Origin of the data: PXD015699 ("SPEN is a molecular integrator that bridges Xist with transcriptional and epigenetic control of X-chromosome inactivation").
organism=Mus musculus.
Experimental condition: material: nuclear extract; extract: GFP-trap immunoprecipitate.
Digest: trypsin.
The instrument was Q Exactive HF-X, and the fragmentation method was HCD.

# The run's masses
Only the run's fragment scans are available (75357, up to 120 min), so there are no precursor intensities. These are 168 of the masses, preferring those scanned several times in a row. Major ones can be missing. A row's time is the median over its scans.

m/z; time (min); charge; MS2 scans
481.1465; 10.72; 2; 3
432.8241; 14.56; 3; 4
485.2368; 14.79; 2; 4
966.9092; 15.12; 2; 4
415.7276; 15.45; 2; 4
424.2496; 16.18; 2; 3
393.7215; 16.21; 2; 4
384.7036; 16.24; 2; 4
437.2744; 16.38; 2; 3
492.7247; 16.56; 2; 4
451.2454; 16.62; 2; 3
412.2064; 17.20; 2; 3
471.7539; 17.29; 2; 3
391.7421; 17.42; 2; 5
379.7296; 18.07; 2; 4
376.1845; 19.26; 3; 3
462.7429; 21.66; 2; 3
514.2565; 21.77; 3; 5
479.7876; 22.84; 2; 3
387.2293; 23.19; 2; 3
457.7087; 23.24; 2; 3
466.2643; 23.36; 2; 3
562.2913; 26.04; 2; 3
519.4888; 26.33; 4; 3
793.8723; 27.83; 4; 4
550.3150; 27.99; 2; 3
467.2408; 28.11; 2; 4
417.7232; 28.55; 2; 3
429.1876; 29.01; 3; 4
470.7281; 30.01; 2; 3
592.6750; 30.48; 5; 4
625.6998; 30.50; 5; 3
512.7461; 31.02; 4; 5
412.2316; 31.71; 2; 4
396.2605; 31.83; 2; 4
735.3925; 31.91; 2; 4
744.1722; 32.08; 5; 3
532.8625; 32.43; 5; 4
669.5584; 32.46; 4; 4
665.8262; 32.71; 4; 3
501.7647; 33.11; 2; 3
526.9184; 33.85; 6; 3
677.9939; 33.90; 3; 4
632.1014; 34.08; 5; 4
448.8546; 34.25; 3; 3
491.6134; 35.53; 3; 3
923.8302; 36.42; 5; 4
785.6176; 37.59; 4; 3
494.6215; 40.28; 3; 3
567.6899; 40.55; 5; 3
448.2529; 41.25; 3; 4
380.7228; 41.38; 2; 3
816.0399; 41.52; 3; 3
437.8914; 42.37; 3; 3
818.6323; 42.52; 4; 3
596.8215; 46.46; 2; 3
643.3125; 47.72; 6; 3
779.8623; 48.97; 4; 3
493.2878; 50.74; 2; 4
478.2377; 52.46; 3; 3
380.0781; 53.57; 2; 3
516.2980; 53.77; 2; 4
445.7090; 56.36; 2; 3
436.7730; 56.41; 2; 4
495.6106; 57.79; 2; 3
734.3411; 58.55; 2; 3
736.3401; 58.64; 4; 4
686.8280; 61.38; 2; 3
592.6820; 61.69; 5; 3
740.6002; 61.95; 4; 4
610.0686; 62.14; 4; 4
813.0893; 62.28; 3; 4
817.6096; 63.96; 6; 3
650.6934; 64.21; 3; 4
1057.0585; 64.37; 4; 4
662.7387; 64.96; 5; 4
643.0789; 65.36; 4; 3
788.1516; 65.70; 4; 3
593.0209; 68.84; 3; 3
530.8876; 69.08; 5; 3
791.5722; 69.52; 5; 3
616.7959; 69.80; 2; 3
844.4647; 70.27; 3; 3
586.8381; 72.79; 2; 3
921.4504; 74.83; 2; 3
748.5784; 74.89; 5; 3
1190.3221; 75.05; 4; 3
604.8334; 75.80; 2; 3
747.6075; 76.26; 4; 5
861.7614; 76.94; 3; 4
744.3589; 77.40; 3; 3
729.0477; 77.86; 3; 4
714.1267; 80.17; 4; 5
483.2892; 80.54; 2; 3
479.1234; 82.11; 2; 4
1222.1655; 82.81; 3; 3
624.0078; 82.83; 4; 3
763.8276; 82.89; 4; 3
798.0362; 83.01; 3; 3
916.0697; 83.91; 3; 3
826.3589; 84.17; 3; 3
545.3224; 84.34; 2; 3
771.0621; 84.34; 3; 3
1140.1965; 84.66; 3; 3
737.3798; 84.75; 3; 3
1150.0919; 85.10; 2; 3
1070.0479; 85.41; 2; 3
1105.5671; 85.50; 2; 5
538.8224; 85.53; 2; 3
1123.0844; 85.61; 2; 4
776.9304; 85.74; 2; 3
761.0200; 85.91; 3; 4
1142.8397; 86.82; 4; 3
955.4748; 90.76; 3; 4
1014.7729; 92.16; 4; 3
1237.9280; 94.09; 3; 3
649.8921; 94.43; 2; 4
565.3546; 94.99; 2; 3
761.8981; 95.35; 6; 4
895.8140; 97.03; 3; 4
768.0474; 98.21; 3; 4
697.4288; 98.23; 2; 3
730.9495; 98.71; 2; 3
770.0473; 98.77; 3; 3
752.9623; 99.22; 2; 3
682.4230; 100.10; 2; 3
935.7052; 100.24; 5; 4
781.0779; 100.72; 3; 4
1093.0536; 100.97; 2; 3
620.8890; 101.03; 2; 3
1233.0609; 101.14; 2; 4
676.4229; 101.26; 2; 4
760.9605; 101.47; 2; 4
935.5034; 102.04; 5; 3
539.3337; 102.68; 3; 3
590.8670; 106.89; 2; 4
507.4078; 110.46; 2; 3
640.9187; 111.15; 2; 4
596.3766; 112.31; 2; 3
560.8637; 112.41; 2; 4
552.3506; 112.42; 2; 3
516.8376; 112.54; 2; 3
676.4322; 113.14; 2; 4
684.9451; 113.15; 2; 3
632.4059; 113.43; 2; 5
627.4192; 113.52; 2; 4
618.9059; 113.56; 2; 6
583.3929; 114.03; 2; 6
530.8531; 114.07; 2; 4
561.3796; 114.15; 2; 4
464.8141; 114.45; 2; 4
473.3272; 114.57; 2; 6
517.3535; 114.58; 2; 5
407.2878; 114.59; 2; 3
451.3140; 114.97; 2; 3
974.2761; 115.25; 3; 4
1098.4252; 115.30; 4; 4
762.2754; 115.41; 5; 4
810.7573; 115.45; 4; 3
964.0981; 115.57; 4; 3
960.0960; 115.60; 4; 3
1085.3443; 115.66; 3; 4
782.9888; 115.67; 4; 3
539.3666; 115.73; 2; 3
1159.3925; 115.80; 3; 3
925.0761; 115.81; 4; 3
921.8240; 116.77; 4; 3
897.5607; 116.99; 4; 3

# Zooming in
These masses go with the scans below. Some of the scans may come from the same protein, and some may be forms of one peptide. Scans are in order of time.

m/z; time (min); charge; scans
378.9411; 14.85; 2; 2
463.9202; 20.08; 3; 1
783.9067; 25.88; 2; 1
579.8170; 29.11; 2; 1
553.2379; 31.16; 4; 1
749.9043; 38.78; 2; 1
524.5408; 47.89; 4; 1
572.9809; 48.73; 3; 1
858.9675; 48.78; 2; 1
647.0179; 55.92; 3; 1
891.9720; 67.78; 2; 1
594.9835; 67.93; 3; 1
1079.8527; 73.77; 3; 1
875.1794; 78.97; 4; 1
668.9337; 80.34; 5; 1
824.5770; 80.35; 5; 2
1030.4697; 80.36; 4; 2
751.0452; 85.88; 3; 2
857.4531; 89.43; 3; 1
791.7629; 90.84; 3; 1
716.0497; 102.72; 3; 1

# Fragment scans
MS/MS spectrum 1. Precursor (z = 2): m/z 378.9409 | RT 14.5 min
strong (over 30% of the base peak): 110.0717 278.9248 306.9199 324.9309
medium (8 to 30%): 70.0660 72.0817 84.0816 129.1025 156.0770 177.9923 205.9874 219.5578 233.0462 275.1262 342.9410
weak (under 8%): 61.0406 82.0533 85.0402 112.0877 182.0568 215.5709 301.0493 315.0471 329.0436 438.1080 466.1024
Marked peaks: nothing assigned
Proposed sequence: no reliable match

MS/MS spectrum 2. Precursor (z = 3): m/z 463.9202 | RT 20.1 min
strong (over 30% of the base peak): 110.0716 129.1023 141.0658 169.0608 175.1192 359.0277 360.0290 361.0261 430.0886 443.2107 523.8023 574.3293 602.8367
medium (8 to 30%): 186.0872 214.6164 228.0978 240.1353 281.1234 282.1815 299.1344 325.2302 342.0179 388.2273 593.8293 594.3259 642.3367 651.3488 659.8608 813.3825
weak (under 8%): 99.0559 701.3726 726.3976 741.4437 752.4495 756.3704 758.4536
Marked peaks: y1 +R at 175.1192; y6++ at 388.2273; y9++ +SLA at 523.8023; y10++ +T at 574.3293; y11++ +G at 602.8367; y12++ +N at 659.8608; b2 +AN at 186.0872; y11-H2O++ at 593.8293; y11-NH3++ at 594.3259; y12-NH3++ at 651.3488; b2-NH3 at 169.0608; Imm-H at 110.0716
Proposed sequence: ANGTSLAHGLHRR (0.99)
Source protein: Partitioning defective 6 homolog gamma (Pard6g, Q9JK84)

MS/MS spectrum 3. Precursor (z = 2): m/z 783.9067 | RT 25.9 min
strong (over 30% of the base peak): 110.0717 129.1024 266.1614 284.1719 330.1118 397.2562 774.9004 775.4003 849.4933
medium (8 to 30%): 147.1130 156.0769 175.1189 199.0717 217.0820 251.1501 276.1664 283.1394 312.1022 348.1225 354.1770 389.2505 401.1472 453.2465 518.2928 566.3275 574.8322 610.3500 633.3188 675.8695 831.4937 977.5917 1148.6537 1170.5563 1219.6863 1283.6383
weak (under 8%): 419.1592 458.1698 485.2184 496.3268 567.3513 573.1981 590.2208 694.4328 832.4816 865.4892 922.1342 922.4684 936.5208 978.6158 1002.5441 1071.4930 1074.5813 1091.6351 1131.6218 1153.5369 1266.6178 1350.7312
Marked peaks: y1 +K at 147.1130; y2 +H at 284.1719; y3 +L at 397.2562; y4 +V at 496.3268; y8 at 849.4933; y9 +K at 977.5917; y10 +N at 1091.6351; y11 +G at 1148.6537; y11++ at 574.8322; y12 +A at 1219.6863; y12++ at 610.3500; y13 +M at 1350.7312; y13++ at 675.8695; b2 +ES at 217.0820; b3 +M at 348.1225; b4 +A at 419.1592; b6 +GN at 590.2208; b11 at 1071.4930; b12 +V at 1170.5563; b13 +L at 1283.6383; y1-H2O at 129.1024; y2-H2O at 266.1614; y11-NH3 at 1131.6218; b2-H2O at 199.0717; b3-H2O at 330.1118; b4-H2O at 401.1472; b5-H2O at 458.1698; b6-NH3 at 573.1981; b12-NH3 at 1153.5369; b13-NH3 at 1266.6178; b13-H2O++ at 633.3188; precursor-H2O++ at 774.9004; precursor-NH3++ at 775.4003; int(LH) at 251.1501; int(PAN) at 283.1394; int(PANA) at 354.1770; int(PANAV) at 453.2465; int(PANAVL) at 566.3275; Imm-H at 110.0717
Proposed sequence: ESMAGNKPANAVLHK (0.99)
Source protein: Chromodomain-helicase-DNA-binding protein 4 (Chd4, Q6PDQ2)

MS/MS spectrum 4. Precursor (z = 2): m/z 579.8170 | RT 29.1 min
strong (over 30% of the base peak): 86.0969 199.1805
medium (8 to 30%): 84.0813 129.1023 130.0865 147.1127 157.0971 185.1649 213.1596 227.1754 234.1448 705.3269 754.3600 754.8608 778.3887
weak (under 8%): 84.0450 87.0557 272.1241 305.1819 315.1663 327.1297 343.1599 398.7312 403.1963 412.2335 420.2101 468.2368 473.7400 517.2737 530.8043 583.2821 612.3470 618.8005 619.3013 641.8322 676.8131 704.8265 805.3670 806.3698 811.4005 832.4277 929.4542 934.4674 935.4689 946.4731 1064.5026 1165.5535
Marked peaks: y1 +K at 147.1127; y3 +QH at 412.2335; y5 +SL at 612.3470; y7 +GY at 832.4277; y8 +N at 946.4731; y8++ at 473.7400; b2 +VL at 213.1596; y1-H2O at 129.1023; y1-NH3 at 130.0865; y8-NH3 at 929.4542; a2 at 185.1649; Imm-Q-NH3 at 84.0450; Imm-K-NH3 at 84.0813; Imm-L/I at 86.0969; Imm-N at 87.0557
Proposed sequence: VLNGYSLQHK (0.99)
Source protein: Chromodomain-helicase-DNA-binding protein 4 (Chd4, Q6PDQ2)

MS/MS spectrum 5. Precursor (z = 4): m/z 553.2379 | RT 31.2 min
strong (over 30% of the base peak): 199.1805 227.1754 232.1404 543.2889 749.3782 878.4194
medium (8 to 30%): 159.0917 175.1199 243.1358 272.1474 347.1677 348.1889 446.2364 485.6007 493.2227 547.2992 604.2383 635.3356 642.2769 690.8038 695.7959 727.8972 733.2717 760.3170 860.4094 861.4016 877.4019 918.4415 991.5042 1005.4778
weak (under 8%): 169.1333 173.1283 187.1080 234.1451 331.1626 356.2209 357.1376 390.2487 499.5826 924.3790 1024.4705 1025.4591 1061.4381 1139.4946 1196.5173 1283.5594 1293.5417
Marked peaks: y1 +R at 175.1199; y3 +KS at 390.2487; y8 at 877.4019; y9 +F at 1024.4705; y10 +D at 1139.4946; y11 +G at 1196.5173; y12 +S at 1283.5594; y12++ at 642.2769; y13++ +P at 690.8038; y14+++ +P at 493.2227; b5 at 604.2383
Proposed sequence: KNDMDEPPSGDFGGDEEKSR (0.99)
Source protein: Chromodomain-helicase-DNA-binding protein 4 (Chd4, Q6PDQ2)

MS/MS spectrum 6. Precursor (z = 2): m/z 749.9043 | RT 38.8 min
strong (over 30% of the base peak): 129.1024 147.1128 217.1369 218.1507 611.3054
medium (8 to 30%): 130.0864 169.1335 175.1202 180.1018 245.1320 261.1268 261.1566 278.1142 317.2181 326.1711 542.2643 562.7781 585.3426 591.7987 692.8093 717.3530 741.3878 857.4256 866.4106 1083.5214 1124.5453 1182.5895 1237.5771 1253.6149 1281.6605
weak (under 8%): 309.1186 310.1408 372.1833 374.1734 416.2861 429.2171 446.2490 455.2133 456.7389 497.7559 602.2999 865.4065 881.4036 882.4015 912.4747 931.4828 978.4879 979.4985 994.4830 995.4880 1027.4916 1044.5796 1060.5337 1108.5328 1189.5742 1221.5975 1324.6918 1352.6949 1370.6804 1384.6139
Marked peaks: y1 +K at 147.1128; y2 +A at 218.1507; y3 +V at 317.2181; y4 +V at 416.2861; b8 at 857.4256; b8++ at 429.2171; b10 +PE at 1083.5214; b10++ at 542.2643; b11 +V at 1182.5895; b11++ at 591.7987; b12 +V at 1281.6605; b13 +A at 1352.6949; y1-H2O at 129.1024; y1-NH3 at 130.0864; y13-H2O at 1324.6918; precursor-NH3++ at 741.3878; int(PEV) at 326.1711
Proposed sequence: RPGQSPFSPEVVAK (0.90)
Source protein: tRNA pseudouridine synthase-like 1 (Pusl1, A2ADA5)

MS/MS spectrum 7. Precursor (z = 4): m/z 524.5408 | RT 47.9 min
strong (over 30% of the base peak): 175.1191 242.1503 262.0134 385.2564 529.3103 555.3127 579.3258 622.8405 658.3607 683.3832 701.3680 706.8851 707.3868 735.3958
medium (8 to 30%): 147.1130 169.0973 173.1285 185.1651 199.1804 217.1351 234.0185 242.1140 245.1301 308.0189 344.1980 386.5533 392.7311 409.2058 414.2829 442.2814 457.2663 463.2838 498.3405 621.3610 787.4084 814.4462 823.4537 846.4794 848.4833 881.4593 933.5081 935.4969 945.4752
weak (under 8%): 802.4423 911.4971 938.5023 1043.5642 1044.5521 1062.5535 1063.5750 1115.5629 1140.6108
Marked peaks: y1 +R at 175.1191; y6 at 701.3680; y7 +L at 814.4462; y8++ +V at 457.2663; y10++ +PF at 579.3258; y10+++ at 386.5533; y11++ +S at 622.8405; y12++ +A at 658.3607; y13++ +P at 706.8851; y14++ +G at 735.3958; b4 at 442.2814; b5 +S at 529.3103; b7 +PG at 683.3832; b10 +PAS at 938.5023; y9-NH3 at 1043.5642; y10-NH3 at 1140.6108; a4 at 414.2829; int(PA) at 169.0973; int(PF-CO) at 217.1351; int(SPG) at 242.1140; int(PF) at 245.1301; int(PFV) at 344.1980; y13++ iso1 at 707.3868
Proposed sequence: RVSVSPGPASPFVLPEGSRR (0.99)
Source protein: tRNA pseudouridine synthase-like 1 (Pusl1, A2ADA5)

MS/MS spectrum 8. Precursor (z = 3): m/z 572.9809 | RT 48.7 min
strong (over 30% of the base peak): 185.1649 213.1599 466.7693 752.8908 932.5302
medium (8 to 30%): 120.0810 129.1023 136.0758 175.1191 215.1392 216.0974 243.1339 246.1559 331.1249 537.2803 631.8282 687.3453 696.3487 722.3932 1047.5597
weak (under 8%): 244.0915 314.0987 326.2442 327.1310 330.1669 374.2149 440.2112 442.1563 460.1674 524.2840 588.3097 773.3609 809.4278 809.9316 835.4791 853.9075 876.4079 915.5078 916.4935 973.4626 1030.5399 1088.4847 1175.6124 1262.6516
Marked peaks: y1 +R at 175.1191; y2 +A at 246.1559; y3 +Q at 374.2149; y4 +Y at 537.2803; y6 +GK at 722.3932; y7 +L at 835.4791; y8 +P at 932.5302; y8++ at 466.7693; y9 +D at 1047.5597; y9++ at 524.2840; y10 +Q at 1175.6124; y10++ at 588.3097; y11 +S at 1262.6516; y11++ at 631.8282; y12++ +E at 696.3487; y13++ +L at 752.8908; y14++ +I at 809.4278; b2 +VI at 213.1599; b3 +L at 326.2442; y8-NH3 at 915.5078; y9-NH3 at 1030.5399; y12-H2O++ at 687.3453; a2 at 185.1649; int(LE-CO) at 215.1392; int(SQ) at 216.0974; int(LE) at 243.1339; int(QD) at 244.0915; int(LES) at 330.1669; int(SQD) at 331.1249; int(ESQD) at 460.1674; Imm-Y at 136.0758; y14++ iso1 at 809.9316
Proposed sequence: VILESQDPLGKYQAR (0.99)
Source protein: tRNA pseudouridine synthase-like 1 (Pusl1, A2ADA5)

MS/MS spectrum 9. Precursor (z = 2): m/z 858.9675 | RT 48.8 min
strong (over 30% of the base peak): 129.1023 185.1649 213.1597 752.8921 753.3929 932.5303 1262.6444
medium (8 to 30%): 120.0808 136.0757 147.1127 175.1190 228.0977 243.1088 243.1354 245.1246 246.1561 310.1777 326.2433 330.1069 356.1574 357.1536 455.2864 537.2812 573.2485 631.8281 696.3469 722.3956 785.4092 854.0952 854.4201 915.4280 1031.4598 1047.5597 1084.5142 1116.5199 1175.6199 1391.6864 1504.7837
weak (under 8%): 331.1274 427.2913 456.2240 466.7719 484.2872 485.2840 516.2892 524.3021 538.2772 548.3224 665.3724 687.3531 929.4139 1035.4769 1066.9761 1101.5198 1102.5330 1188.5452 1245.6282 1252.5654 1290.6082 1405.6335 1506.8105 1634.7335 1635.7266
The same neutral mass as scan 8, at another charge and at about the same time. Recurring here: scan 8's y8, y8++, y9, y10, y11, y11++, y12++ and y13++.
Marked peaks: y1 +R at 175.1190; y2 +A at 246.1561; y4 +YQ at 537.2812; y5 +K at 665.3724; y6 +G at 722.3956; y8 +PL at 932.5303; y8++ at 466.7719; y9 +D at 1047.5597; y10 +Q at 1175.6199; y11 +S at 1262.6444; y11++ at 631.8281; y12 +E at 1391.6864; y12++ at 696.3469; y13 +L at 1504.7837; y13++ at 752.8921; b2 +VI at 213.1597; b3 +L at 326.2433; b4 +E at 455.2864; b7 +SQD at 785.4092; y11-NH3 at 1245.6282; a2 at 185.1649; a4 at 427.2913; int(LE) at 243.1354; int(SQD) at 331.1274; Imm-Y at 136.0757; y13++ iso1 at 753.3929
Proposed sequence: VILESQDPLGKYQAR (0.99)
Source protein: tRNA pseudouridine synthase-like 1 (Pusl1, A2ADA5)

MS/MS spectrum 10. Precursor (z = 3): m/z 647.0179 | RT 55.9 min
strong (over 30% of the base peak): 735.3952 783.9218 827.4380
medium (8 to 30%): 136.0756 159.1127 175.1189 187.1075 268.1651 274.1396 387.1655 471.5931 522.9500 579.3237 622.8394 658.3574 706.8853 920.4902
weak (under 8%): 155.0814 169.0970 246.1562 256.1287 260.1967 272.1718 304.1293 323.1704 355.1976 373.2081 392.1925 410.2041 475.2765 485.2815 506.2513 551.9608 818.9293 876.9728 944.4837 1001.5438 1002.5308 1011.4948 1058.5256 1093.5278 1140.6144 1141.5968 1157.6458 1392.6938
Against scan 7, the neutral mass is about 156.10 Da lighter. The peaks in common include that scan's y1, y10++, y11++, y12++, y13++ and y14++. Moved by the same mass: that scan's b5 to 373.2081 (b4 here).
Marked peaks: y1 +R at 175.1189; y4 +GSR at 475.2765; y10 at 1157.6458; y10++ at 579.3237; y11++ +S at 622.8394; y12++ +A at 658.3574; y13++ +P at 706.8853; y14++ +G at 735.3952; y15++ +P at 783.9218; y16++ +S at 827.4380; y16+++ at 551.9608; y17++ +V at 876.9728; y18++ +S at 920.4902; b2 +VS at 187.1075; b4 +VS at 373.2081; y10-NH3 at 1140.6144; y16-NH3++ at 818.9293; b2-H2O at 169.0970; b3-H2O at 268.1651; b4-H2O at 355.1976; a2 at 159.1127; int(PG) at 155.0814; int(PAS) at 256.1287; int(SVS) at 274.1396; int(PGPA) at 323.1704; int(PGPAS) at 410.2041
Proposed sequence: VSVSPGPASPFVLPEGSRR (0.99)
Source protein: tRNA pseudouridine synthase-like 1 (Pusl1, A2ADA5)

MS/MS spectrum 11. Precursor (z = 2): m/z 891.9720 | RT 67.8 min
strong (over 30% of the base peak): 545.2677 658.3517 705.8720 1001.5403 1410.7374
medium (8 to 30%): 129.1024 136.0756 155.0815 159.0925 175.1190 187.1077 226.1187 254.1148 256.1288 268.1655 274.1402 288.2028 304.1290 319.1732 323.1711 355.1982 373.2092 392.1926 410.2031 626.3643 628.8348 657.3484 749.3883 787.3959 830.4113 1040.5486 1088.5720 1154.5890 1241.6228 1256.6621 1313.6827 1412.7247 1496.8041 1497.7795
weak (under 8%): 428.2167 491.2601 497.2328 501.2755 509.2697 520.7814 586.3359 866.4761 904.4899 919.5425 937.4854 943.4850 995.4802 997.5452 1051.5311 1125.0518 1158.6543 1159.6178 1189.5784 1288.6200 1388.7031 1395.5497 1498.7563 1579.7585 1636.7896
Compared with scan 10, the neutral mass is about 156.10 Da lighter. Shared peaks include scan 10's b2, b4 and y1. Shifted by that mass, divided by the ion's charge: scan 10's y4 to 319.1732 (y3 here), y10 to 1001.5403 (y9 here), y10++ to 501.2755 (y9++ here), y13++ to 628.8348 (y12++ here), y14++ to 657.3484 (y13++ here).
Marked peaks: y1 +R at 175.1190; y3 +GS at 319.1732; y5 +PE at 545.2677; y6 +L at 658.3517; y8 +FV at 904.4899; y9 +P at 1001.5403; y9++ at 501.2755; y10 +S at 1088.5720; y11 +A at 1159.6178; y12 +P at 1256.6621; y12++ at 628.8348; y13 +G at 1313.6827; y13++ at 657.3484; y14 +P at 1410.7374; y14++ at 705.8720; y15 +S at 1497.7795; y15++ at 749.3883; b2 +VS at 187.1077; b4 +VS at 373.2092; b3-H2O at 268.1655; b4-H2O at 355.1982; b6-H2O at 509.2697; int(PG) at 155.0815; int(GPA) at 226.1187; int(PAS) at 256.1288; int(SVS) at 274.1402; int(PGPA) at 323.1711; int(PGPAS) at 410.2031
Proposed sequence: VSVSPGPASPFVLPEGSR (0.99)
Source protein: tRNA pseudouridine synthase-like 1 (Pusl1, A2ADA5)

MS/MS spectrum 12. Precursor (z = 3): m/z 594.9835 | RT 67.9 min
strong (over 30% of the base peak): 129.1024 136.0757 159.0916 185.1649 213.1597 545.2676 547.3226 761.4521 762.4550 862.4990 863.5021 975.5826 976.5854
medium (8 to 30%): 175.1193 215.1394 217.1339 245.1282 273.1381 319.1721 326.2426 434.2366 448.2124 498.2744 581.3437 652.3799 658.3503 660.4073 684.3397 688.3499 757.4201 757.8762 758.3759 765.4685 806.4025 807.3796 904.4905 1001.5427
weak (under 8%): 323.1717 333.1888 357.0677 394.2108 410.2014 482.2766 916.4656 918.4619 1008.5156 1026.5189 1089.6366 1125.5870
Same neutral mass as scan 11, at another charge and at about the same time. Shared peaks include scan 11's y1, y3, y5, y6, y8 and y9.
Marked peaks: y1 +R at 175.1193; y3 +GS at 319.1721; y4 +E at 448.2124; y5 +P at 545.2676; y5++ at 273.1381; y6 +L at 658.3503; y7 +V at 757.4201; y8 +F at 904.4905; y9 +P at 1001.5427; b11 at 1026.5189; b12 +V at 1125.5870; y2-NH3 at 245.1282; b11-H2O at 1008.5156
Proposed sequence: VSVSPGPASPFVLPEGSR (0.90)
Source protein: tRNA pseudouridine synthase-like 1 (Pusl1, A2ADA5)
Apparently also in the isolation window: VLITTLITASR (2+), giving b2 at 213.1597; b3 at 326.2426; y3 at 333.1888; y4 at 434.2366; y5 at 547.3226; y6 at 660.4073; y7 at 761.4521; y8 at 862.4990; y9 at 975.5826

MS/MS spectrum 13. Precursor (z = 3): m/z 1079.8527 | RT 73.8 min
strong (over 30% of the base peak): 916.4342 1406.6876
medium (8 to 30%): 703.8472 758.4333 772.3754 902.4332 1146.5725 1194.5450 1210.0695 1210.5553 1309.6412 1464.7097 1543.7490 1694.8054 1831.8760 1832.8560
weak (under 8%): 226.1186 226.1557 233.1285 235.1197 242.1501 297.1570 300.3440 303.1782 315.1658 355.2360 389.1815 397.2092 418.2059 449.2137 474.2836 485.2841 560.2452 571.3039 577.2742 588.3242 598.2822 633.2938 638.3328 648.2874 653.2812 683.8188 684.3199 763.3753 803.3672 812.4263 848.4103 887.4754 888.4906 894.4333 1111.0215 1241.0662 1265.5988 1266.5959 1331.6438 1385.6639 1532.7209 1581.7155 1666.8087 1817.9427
Marked peaks: y3 +WLR at 474.2836; y4 +N at 588.3242; y6 +GL at 758.4333; y7 +E at 887.4754; y9 +QM at 1146.5725; y10 +Y at 1309.6412; y11 +P at 1406.6876; y11++ at 703.8472; y12 +H at 1543.7490; y12++ at 772.3754; b3 +YER at 449.2137; b4 +Q at 577.2742; b6 +PE at 803.3672; b9 +YLD at 1194.5450; b10++ +A at 633.2938; b11++ +T at 683.8188; b14 +GGT at 1581.7155; b15 +L at 1694.8054; b16 +H at 1831.8760; b16++ at 916.4342; y4-NH3 at 571.3039; y12-H2O++ at 763.3753; y25-NH3++ at 1464.7097; b4-NH3 at 560.2452; a15 at 1666.8087; int(QP) at 226.1186; int(HP) at 235.1197; int(PYQ) at 389.1815; b11++ iso1 at 684.3199
Proposed sequence: YERQPEYLDATGGTLHPYQMEGLNWLR (0.99)
Source protein: Chromodomain-helicase-DNA-binding protein 4 (Chd4, Q6PDQ2)

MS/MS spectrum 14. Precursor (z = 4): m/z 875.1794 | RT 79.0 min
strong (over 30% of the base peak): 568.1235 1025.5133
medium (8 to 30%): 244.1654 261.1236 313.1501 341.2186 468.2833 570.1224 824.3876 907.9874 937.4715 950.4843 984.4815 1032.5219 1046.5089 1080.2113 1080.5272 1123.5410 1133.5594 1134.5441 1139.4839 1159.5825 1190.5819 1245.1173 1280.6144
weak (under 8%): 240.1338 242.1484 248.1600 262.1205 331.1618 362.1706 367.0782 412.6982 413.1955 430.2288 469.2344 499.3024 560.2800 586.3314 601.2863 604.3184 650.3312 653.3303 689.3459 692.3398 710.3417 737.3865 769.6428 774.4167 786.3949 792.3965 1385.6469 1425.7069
Marked peaks: y2 +TK at 248.1600; y10++ at 560.2800; y20++ at 1159.5825; y21+++ +G at 792.3965; b5 at 710.3417; b6 +N at 824.3876; b6++ at 412.6982; b7 +I at 937.4715; b7++ at 469.2344; b9 +AD at 1123.5410; b5-H2O at 692.3398
Proposed sequence: QRFMFNIADGGFTELHSLWQN(+0.98)EERAATVTK (0.30); or QRFMFNIADGGFTELHSLWQNEERAATVTK at M+1 (0.15); or QRFMFNIADGGFTELHSLWQ(+0.98)NEERAATVTK (0.10)
Source protein: Chromodomain-helicase-DNA-binding protein 4 (Chd4, Q6PDQ2), if the peptide is right

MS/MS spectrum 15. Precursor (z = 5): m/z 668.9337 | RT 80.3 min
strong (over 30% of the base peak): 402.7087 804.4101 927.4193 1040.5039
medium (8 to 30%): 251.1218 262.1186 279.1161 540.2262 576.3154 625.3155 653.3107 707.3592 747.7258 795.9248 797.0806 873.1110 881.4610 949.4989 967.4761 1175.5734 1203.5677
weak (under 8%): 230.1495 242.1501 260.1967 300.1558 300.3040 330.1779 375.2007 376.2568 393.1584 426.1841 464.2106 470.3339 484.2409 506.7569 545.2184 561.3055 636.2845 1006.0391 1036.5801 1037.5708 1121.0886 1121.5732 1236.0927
Marked peaks: y3 +TKK at 376.2568; y16++ at 949.4989; y17++ +L at 1006.0391; y19++ +TE at 1121.0886; y19+++ at 747.7258; y23+++ at 873.1110; b2 +FM at 279.1161; b3 +F at 426.1841; b4 +N at 540.2262; b5 +I at 653.3107; b5-NH3 at 636.2845; a2 at 251.1218; a5 at 625.3155; int(GGF) at 262.1186; int(IAD) at 300.1558; int(FNI) at 375.2007; int(MFN) at 393.1584
Proposed sequence: FMFNIADGGFTELHSLWQNEERAATVTKK (0.90)
Source protein: Chromodomain-helicase-DNA-binding protein 4 (Chd4, Q6PDQ2)
Apparently also in the isolation window: YRYTLDDLYPMMNALK (3+), giving y2 at 260.1967; y5 at 576.3154; y6 at 707.3592; y7 at 804.4101; b7 at 927.4193; y8 at 967.4761; b8 at 1040.5039; b9 at 1203.5677

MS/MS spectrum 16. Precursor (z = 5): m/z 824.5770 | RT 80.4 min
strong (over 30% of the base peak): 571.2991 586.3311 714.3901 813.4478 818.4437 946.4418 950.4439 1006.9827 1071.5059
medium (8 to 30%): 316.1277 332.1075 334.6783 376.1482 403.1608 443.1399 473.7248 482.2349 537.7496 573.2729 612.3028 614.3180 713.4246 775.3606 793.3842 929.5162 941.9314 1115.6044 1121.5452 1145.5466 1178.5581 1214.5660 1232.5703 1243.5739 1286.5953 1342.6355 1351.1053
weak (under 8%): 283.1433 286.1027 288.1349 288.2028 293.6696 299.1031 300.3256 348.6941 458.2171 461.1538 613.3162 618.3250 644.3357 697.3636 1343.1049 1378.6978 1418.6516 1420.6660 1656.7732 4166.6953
Marked peaks: y4 at 612.3028; y5 +Y at 775.3606; y6+++ +S at 288.1349; y10 at 1378.6978; y12 +YD at 1656.7732; y14++ +QD at 950.4439; y15++ +I at 1006.9827; y16++ +E at 1071.5059; y18++ +DV at 1178.5581; y20++ +SE at 1286.5953; y21++ +E at 1351.1053; b3 +WRD at 458.2171; b4 +L at 571.2991; b5++ +P at 334.6783; b7 +YD at 946.4418; b7++ at 473.7248; b8++ +Q at 537.7496; b9 +A at 1145.5466; b9++ at 573.2729; b10 +S at 1232.5703; b11 +W at 1418.6516; y14-NH3++ at 941.9314; b10-H2O at 1214.5660; int(WE) at 316.1277; int(SED) at 332.1075; int(PYD) at 376.1482; int(SWE) at 403.1608; int(ESED) at 461.1538
Proposed sequence: WRDLPYDQASWESEDVEIQDYDLFKQSYWNHR (0.99)
Source protein: Chromodomain-helicase-DNA-binding protein 4 (Chd4, Q6PDQ2)

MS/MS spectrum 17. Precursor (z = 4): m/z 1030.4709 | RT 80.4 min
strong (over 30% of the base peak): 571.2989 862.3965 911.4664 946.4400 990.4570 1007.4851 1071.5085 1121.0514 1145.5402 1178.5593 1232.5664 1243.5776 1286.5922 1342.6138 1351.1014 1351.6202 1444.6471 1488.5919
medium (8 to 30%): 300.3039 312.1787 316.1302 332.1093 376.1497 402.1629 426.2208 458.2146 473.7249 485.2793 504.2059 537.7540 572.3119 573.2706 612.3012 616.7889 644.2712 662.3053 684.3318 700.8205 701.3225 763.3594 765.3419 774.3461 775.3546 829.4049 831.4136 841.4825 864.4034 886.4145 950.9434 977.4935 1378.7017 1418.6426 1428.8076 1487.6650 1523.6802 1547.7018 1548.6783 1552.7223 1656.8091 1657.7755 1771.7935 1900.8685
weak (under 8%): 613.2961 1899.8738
Same neutral mass as scan 16, at another charge and at about the same time. Recurring here: that scan's y4, y5, y10, y12, y16++, y18++, y20++ and y21++.
Marked peaks: y2 +HR at 312.1787; y3 +N at 426.2208; y4 +W at 612.3012; y5 +Y at 775.3546; y6 +S at 862.3965; y7 +Q at 990.4570; y10 +LFK at 1378.7017; y12 +YD at 1656.8091; y13++ +D at 886.4145; y14 +Q at 1899.8738; y16++ +EI at 1071.5085; y17++ +V at 1121.0514; y18++ +D at 1178.5593; y20++ +SE at 1286.5922; y21++ +E at 1351.1014; y23++ +SW at 1487.6650; b3 +WRD at 458.2146; b4 +L at 571.2989; b6 +PY at 831.4136; b7 +D at 946.4400; b7++ at 473.7249; b8++ +Q at 537.7540; b9 +A at 1145.5402; b9++ at 573.2706; b10 +S at 1232.5664; b10++ at 616.7889; b11 +W at 1418.6426; b12 +E at 1547.7018; b12++ at 774.3461; y21-NH3++ at 1342.6138; b11-H2O++ at 700.8205; b11-NH3++ at 701.3225; b12-H2O++ at 765.3419; int(WE) at 316.1302; int(SED) at 332.1093; int(PYD) at 376.1497; int(DQAS) at 402.1629; int(PYDQ) at 504.2059; y14 iso1 at 1900.8685
Proposed sequence: WRDLPYDQASWESEDVEIQDYDLFKQSYWNHR (0.99)
Source protein: Chromodomain-helicase-DNA-binding protein 4 (Chd4, Q6PDQ2)

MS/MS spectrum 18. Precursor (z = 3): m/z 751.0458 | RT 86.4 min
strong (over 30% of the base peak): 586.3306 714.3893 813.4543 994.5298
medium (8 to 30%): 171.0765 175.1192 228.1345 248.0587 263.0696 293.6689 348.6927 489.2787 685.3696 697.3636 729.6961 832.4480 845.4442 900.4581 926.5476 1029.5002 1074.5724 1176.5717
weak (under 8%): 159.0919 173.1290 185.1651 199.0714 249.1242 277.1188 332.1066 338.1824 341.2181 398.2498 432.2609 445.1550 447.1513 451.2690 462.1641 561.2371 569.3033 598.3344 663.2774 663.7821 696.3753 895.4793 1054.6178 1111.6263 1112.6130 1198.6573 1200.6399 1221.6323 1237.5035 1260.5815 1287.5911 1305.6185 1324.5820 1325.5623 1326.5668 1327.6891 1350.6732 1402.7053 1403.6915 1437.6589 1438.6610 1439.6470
Marked peaks: y1 +R at 175.1192; y2 +Y at 338.1824; y3 +L at 451.2690; y4 +F at 598.3344; y5 +S at 685.3696; y7 +SQ at 900.4581; y8 +E at 1029.5002; y9 +F at 1176.5717; y10 +E at 1305.6185; b3 +RLQ at 398.2498; b6 +FWT at 832.4480; b8 +LE at 1074.5724; b9 +F at 1221.6323; b10 +E at 1350.6732; y10-H2O at 1287.5911; Imm-W at 159.0919
Proposed sequence: RLQFWTLEFESQSFLYR at M+1 (0.90)
Source protein: tRNA pseudouridine synthase-like 1 (Pusl1, A2ADA5)

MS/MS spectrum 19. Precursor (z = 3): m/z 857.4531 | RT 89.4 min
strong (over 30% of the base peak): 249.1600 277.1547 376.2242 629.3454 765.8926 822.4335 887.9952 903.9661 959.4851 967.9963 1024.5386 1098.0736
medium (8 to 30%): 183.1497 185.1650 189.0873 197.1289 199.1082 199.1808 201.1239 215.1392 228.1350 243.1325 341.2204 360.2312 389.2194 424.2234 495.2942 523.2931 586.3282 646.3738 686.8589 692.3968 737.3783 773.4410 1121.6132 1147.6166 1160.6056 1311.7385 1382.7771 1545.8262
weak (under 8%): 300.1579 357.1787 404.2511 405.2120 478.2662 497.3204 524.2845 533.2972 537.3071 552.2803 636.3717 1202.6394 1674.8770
Marked peaks: y12++ at 629.3454; y13++ +D at 686.8589; y14++ +T at 737.3783; y15++ +G at 765.8926; y16++ +L at 822.4335; y17++ +Y at 903.9661; y18++ +Q at 967.9963; y19++ +L at 1024.5386; y20++ +F at 1098.0736; y21++ +V at 1147.6166; b2 +YL at 277.1547; b3 +V at 376.2242; b4 +F at 523.2931; b5 +L at 636.3717; y18-NH3++ at 959.4851; a2 at 249.1600; a4 at 495.2942; int(GVA) at 228.1350; int(VAAV) at 341.2204; int(LVF) at 360.2312; int(FLQ) at 389.2194; int(LQY) at 405.2120; int(FLQY) at 552.2803
Proposed sequence: YLVFLQYLGTDFNGVAAVRGNPR (0.90)
Source protein: tRNA pseudouridine synthase-like 1 (Pusl1, A2ADA5)

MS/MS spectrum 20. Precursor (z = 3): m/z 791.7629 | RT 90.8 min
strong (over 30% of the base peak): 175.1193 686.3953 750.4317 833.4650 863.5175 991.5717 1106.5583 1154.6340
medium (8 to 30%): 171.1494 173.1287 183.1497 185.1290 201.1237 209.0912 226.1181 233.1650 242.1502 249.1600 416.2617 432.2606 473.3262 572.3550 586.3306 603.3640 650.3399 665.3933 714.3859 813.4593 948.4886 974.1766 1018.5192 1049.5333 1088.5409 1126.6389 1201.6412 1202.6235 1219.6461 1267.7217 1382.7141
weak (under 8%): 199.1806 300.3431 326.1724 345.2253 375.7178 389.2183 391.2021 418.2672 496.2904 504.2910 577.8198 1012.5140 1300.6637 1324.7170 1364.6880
Marked peaks: y1 +R at 175.1193; y3 +AV at 345.2253; y4 +A at 416.2617; y6 +GV at 572.3550; y7 +N at 686.3953; y8 +F at 833.4650; y9 +D at 948.4886; y10 +T at 1049.5333; y11 +G at 1106.5583; y12 +L at 1219.6461; y13 +Y at 1382.7141; b4 at 504.2910; b5 +V at 603.3640; b6 +F at 750.4317; b6++ at 375.7178; b7 +L at 863.5175; b7++ at 432.2606; b8 +Q at 991.5717; b8++ at 496.2904; b9 +Y at 1154.6340; b9++ at 577.8198; b10 +L at 1267.7217; y11-H2O at 1088.5409; y12-H2O at 1201.6412; y12-NH3 at 1202.6235; y13-H2O at 1364.6880; b5-NH3 at 586.3306; a9 at 1126.6389; int(LQ) at 242.1502; int(FLQ) at 389.2183
Proposed sequence: ARYLVFLQYLGTDFNGVAAVR (0.99)
Source protein: tRNA pseudouridine synthase-like 1 (Pusl1, A2ADA5)

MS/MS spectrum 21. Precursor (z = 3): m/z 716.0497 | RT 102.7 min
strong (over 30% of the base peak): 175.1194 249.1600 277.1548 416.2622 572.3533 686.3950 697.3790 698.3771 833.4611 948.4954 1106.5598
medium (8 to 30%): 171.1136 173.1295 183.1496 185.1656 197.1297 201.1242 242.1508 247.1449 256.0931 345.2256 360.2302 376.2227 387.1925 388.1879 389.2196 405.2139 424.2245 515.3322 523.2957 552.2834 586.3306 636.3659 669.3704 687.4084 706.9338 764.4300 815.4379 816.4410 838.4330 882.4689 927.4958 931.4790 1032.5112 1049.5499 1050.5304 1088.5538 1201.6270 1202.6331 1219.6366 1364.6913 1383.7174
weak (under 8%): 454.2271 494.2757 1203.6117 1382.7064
Relative to scan 20, the neutral mass is about 227.14 Da lighter. The peaks in common include that scan's y6, y7, y8, y9, y10, y11, y12 and y13. Shifted by that mass: scan 20's b4 to 277.1548 (b2 here), b5 to 376.2227 (b3 here), b6 to 523.2957 (b4 here), b7 to 636.3659 (b5 here), b8 to 764.4300 (b6 here).
Marked peaks: y1 +R at 175.1194; y3 +AV at 345.2256; y4 +A at 416.2622; y5 +V at 515.3322; y6 +G at 572.3533; y7 +N at 686.3950; y8 +F at 833.4611; y9 +D at 948.4954; y10 +T at 1049.5499; y11 +G at 1106.5598; y12 +L at 1219.6366; y13 +Y at 1382.7064; b2 +YL at 277.1548; b3 +V at 376.2227; b4 +F at 523.2957; b5 +L at 636.3659; b6 +Q at 764.4300; b7 +Y at 927.4958; y7-NH3 at 669.3704; y8-NH3 at 816.4410; y9-NH3 at 931.4790; y10-NH3 at 1032.5112; y11-H2O at 1088.5538; y12-H2O at 1201.6270; y12-NH3 at 1202.6331; y13-H2O at 1364.6913; a2 at 249.1600; int(LG) at 171.1136; int(LQ) at 242.1508; int(VF) at 247.1449; int(LVF) at 360.2302; int(FLQ) at 389.2196; int(LQY) at 405.2139; int(FLQY) at 552.2834; y13 iso1 at 1383.7174
Proposed sequence: YLVFLQYLGTDFNGVAAVR (0.99)
Source protein: tRNA pseudouridine synthase-like 1 (Pusl1, A2ADA5)

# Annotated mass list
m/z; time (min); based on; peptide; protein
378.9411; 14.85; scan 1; unassigned; -
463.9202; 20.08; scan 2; ANGTSLAHGLHRR; Pard6g
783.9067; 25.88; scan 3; ESMAGNKPANAVLHK; Chd4
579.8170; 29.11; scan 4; VLNGYSLQHK; Chd4
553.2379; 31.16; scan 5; KNDMDEPPSGDFGGDEEKSR; Chd4
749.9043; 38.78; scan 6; RPGQSPFSPEVVAK; Pusl1
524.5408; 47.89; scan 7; RVSVSPGPASPFVLPEGSRR; Pusl1
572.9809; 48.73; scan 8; VILESQDPLGKYQAR; Pusl1
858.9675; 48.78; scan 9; VILESQDPLGKYQAR; Pusl1
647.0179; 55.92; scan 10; VSVSPGPASPFVLPEGSRR; Pusl1
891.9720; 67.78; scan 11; VSVSPGPASPFVLPEGSR; Pusl1
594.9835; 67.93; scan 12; VSVSPGPASPFVLPEGSR; Pusl1
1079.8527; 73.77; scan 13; YERQPEYLDATGGTLHPYQMEGLNWLR; Chd4
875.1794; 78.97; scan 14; QRFMFNIADGGFTELHSLWQN(+0.98)EERAATVTK (only a guess); Chd4, if the peptide is right
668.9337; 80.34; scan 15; FMFNIADGGFTELHSLWQNEERAATVTKK; Chd4
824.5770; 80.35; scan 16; WRDLPYDQASWESEDVEIQDYDLFKQSYWNHR; Chd4
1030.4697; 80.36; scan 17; WRDLPYDQASWESEDVEIQDYDLFKQSYWNHR; Chd4
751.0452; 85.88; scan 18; RLQFWTLEFESQSFLYR at M+1; Pusl1
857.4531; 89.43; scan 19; YLVFLQYLGTDFNGVAAVRGNPR; Pusl1
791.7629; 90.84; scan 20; ARYLVFLQYLGTDFNGVAAVR; Pusl1
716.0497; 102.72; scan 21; YLVFLQYLGTDFNGVAAVR; Pusl1

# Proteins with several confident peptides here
- Scans 3, 4, 5, 13, 15, 16 and 17: 6 peptides of Chromodomain-helicase-DNA-binding protein 4 (Chd4, Q6PDQ2). These scans cover residues 570-589, 637-668, 705-731, 881-890, 1699-1727 and 1841-1855 of its 1915 residues. Scan 14 may belong here too.
- Scans 6, 7, 8, 9, 10, 11, 12, 18, 19, 20 and 21: 9 peptides of tRNA pseudouridine synthase-like 1 (Pusl1, A2ADA5). These scans cover residues 12-36, 83-96, 197-232 and 256-270 of its 291 residues.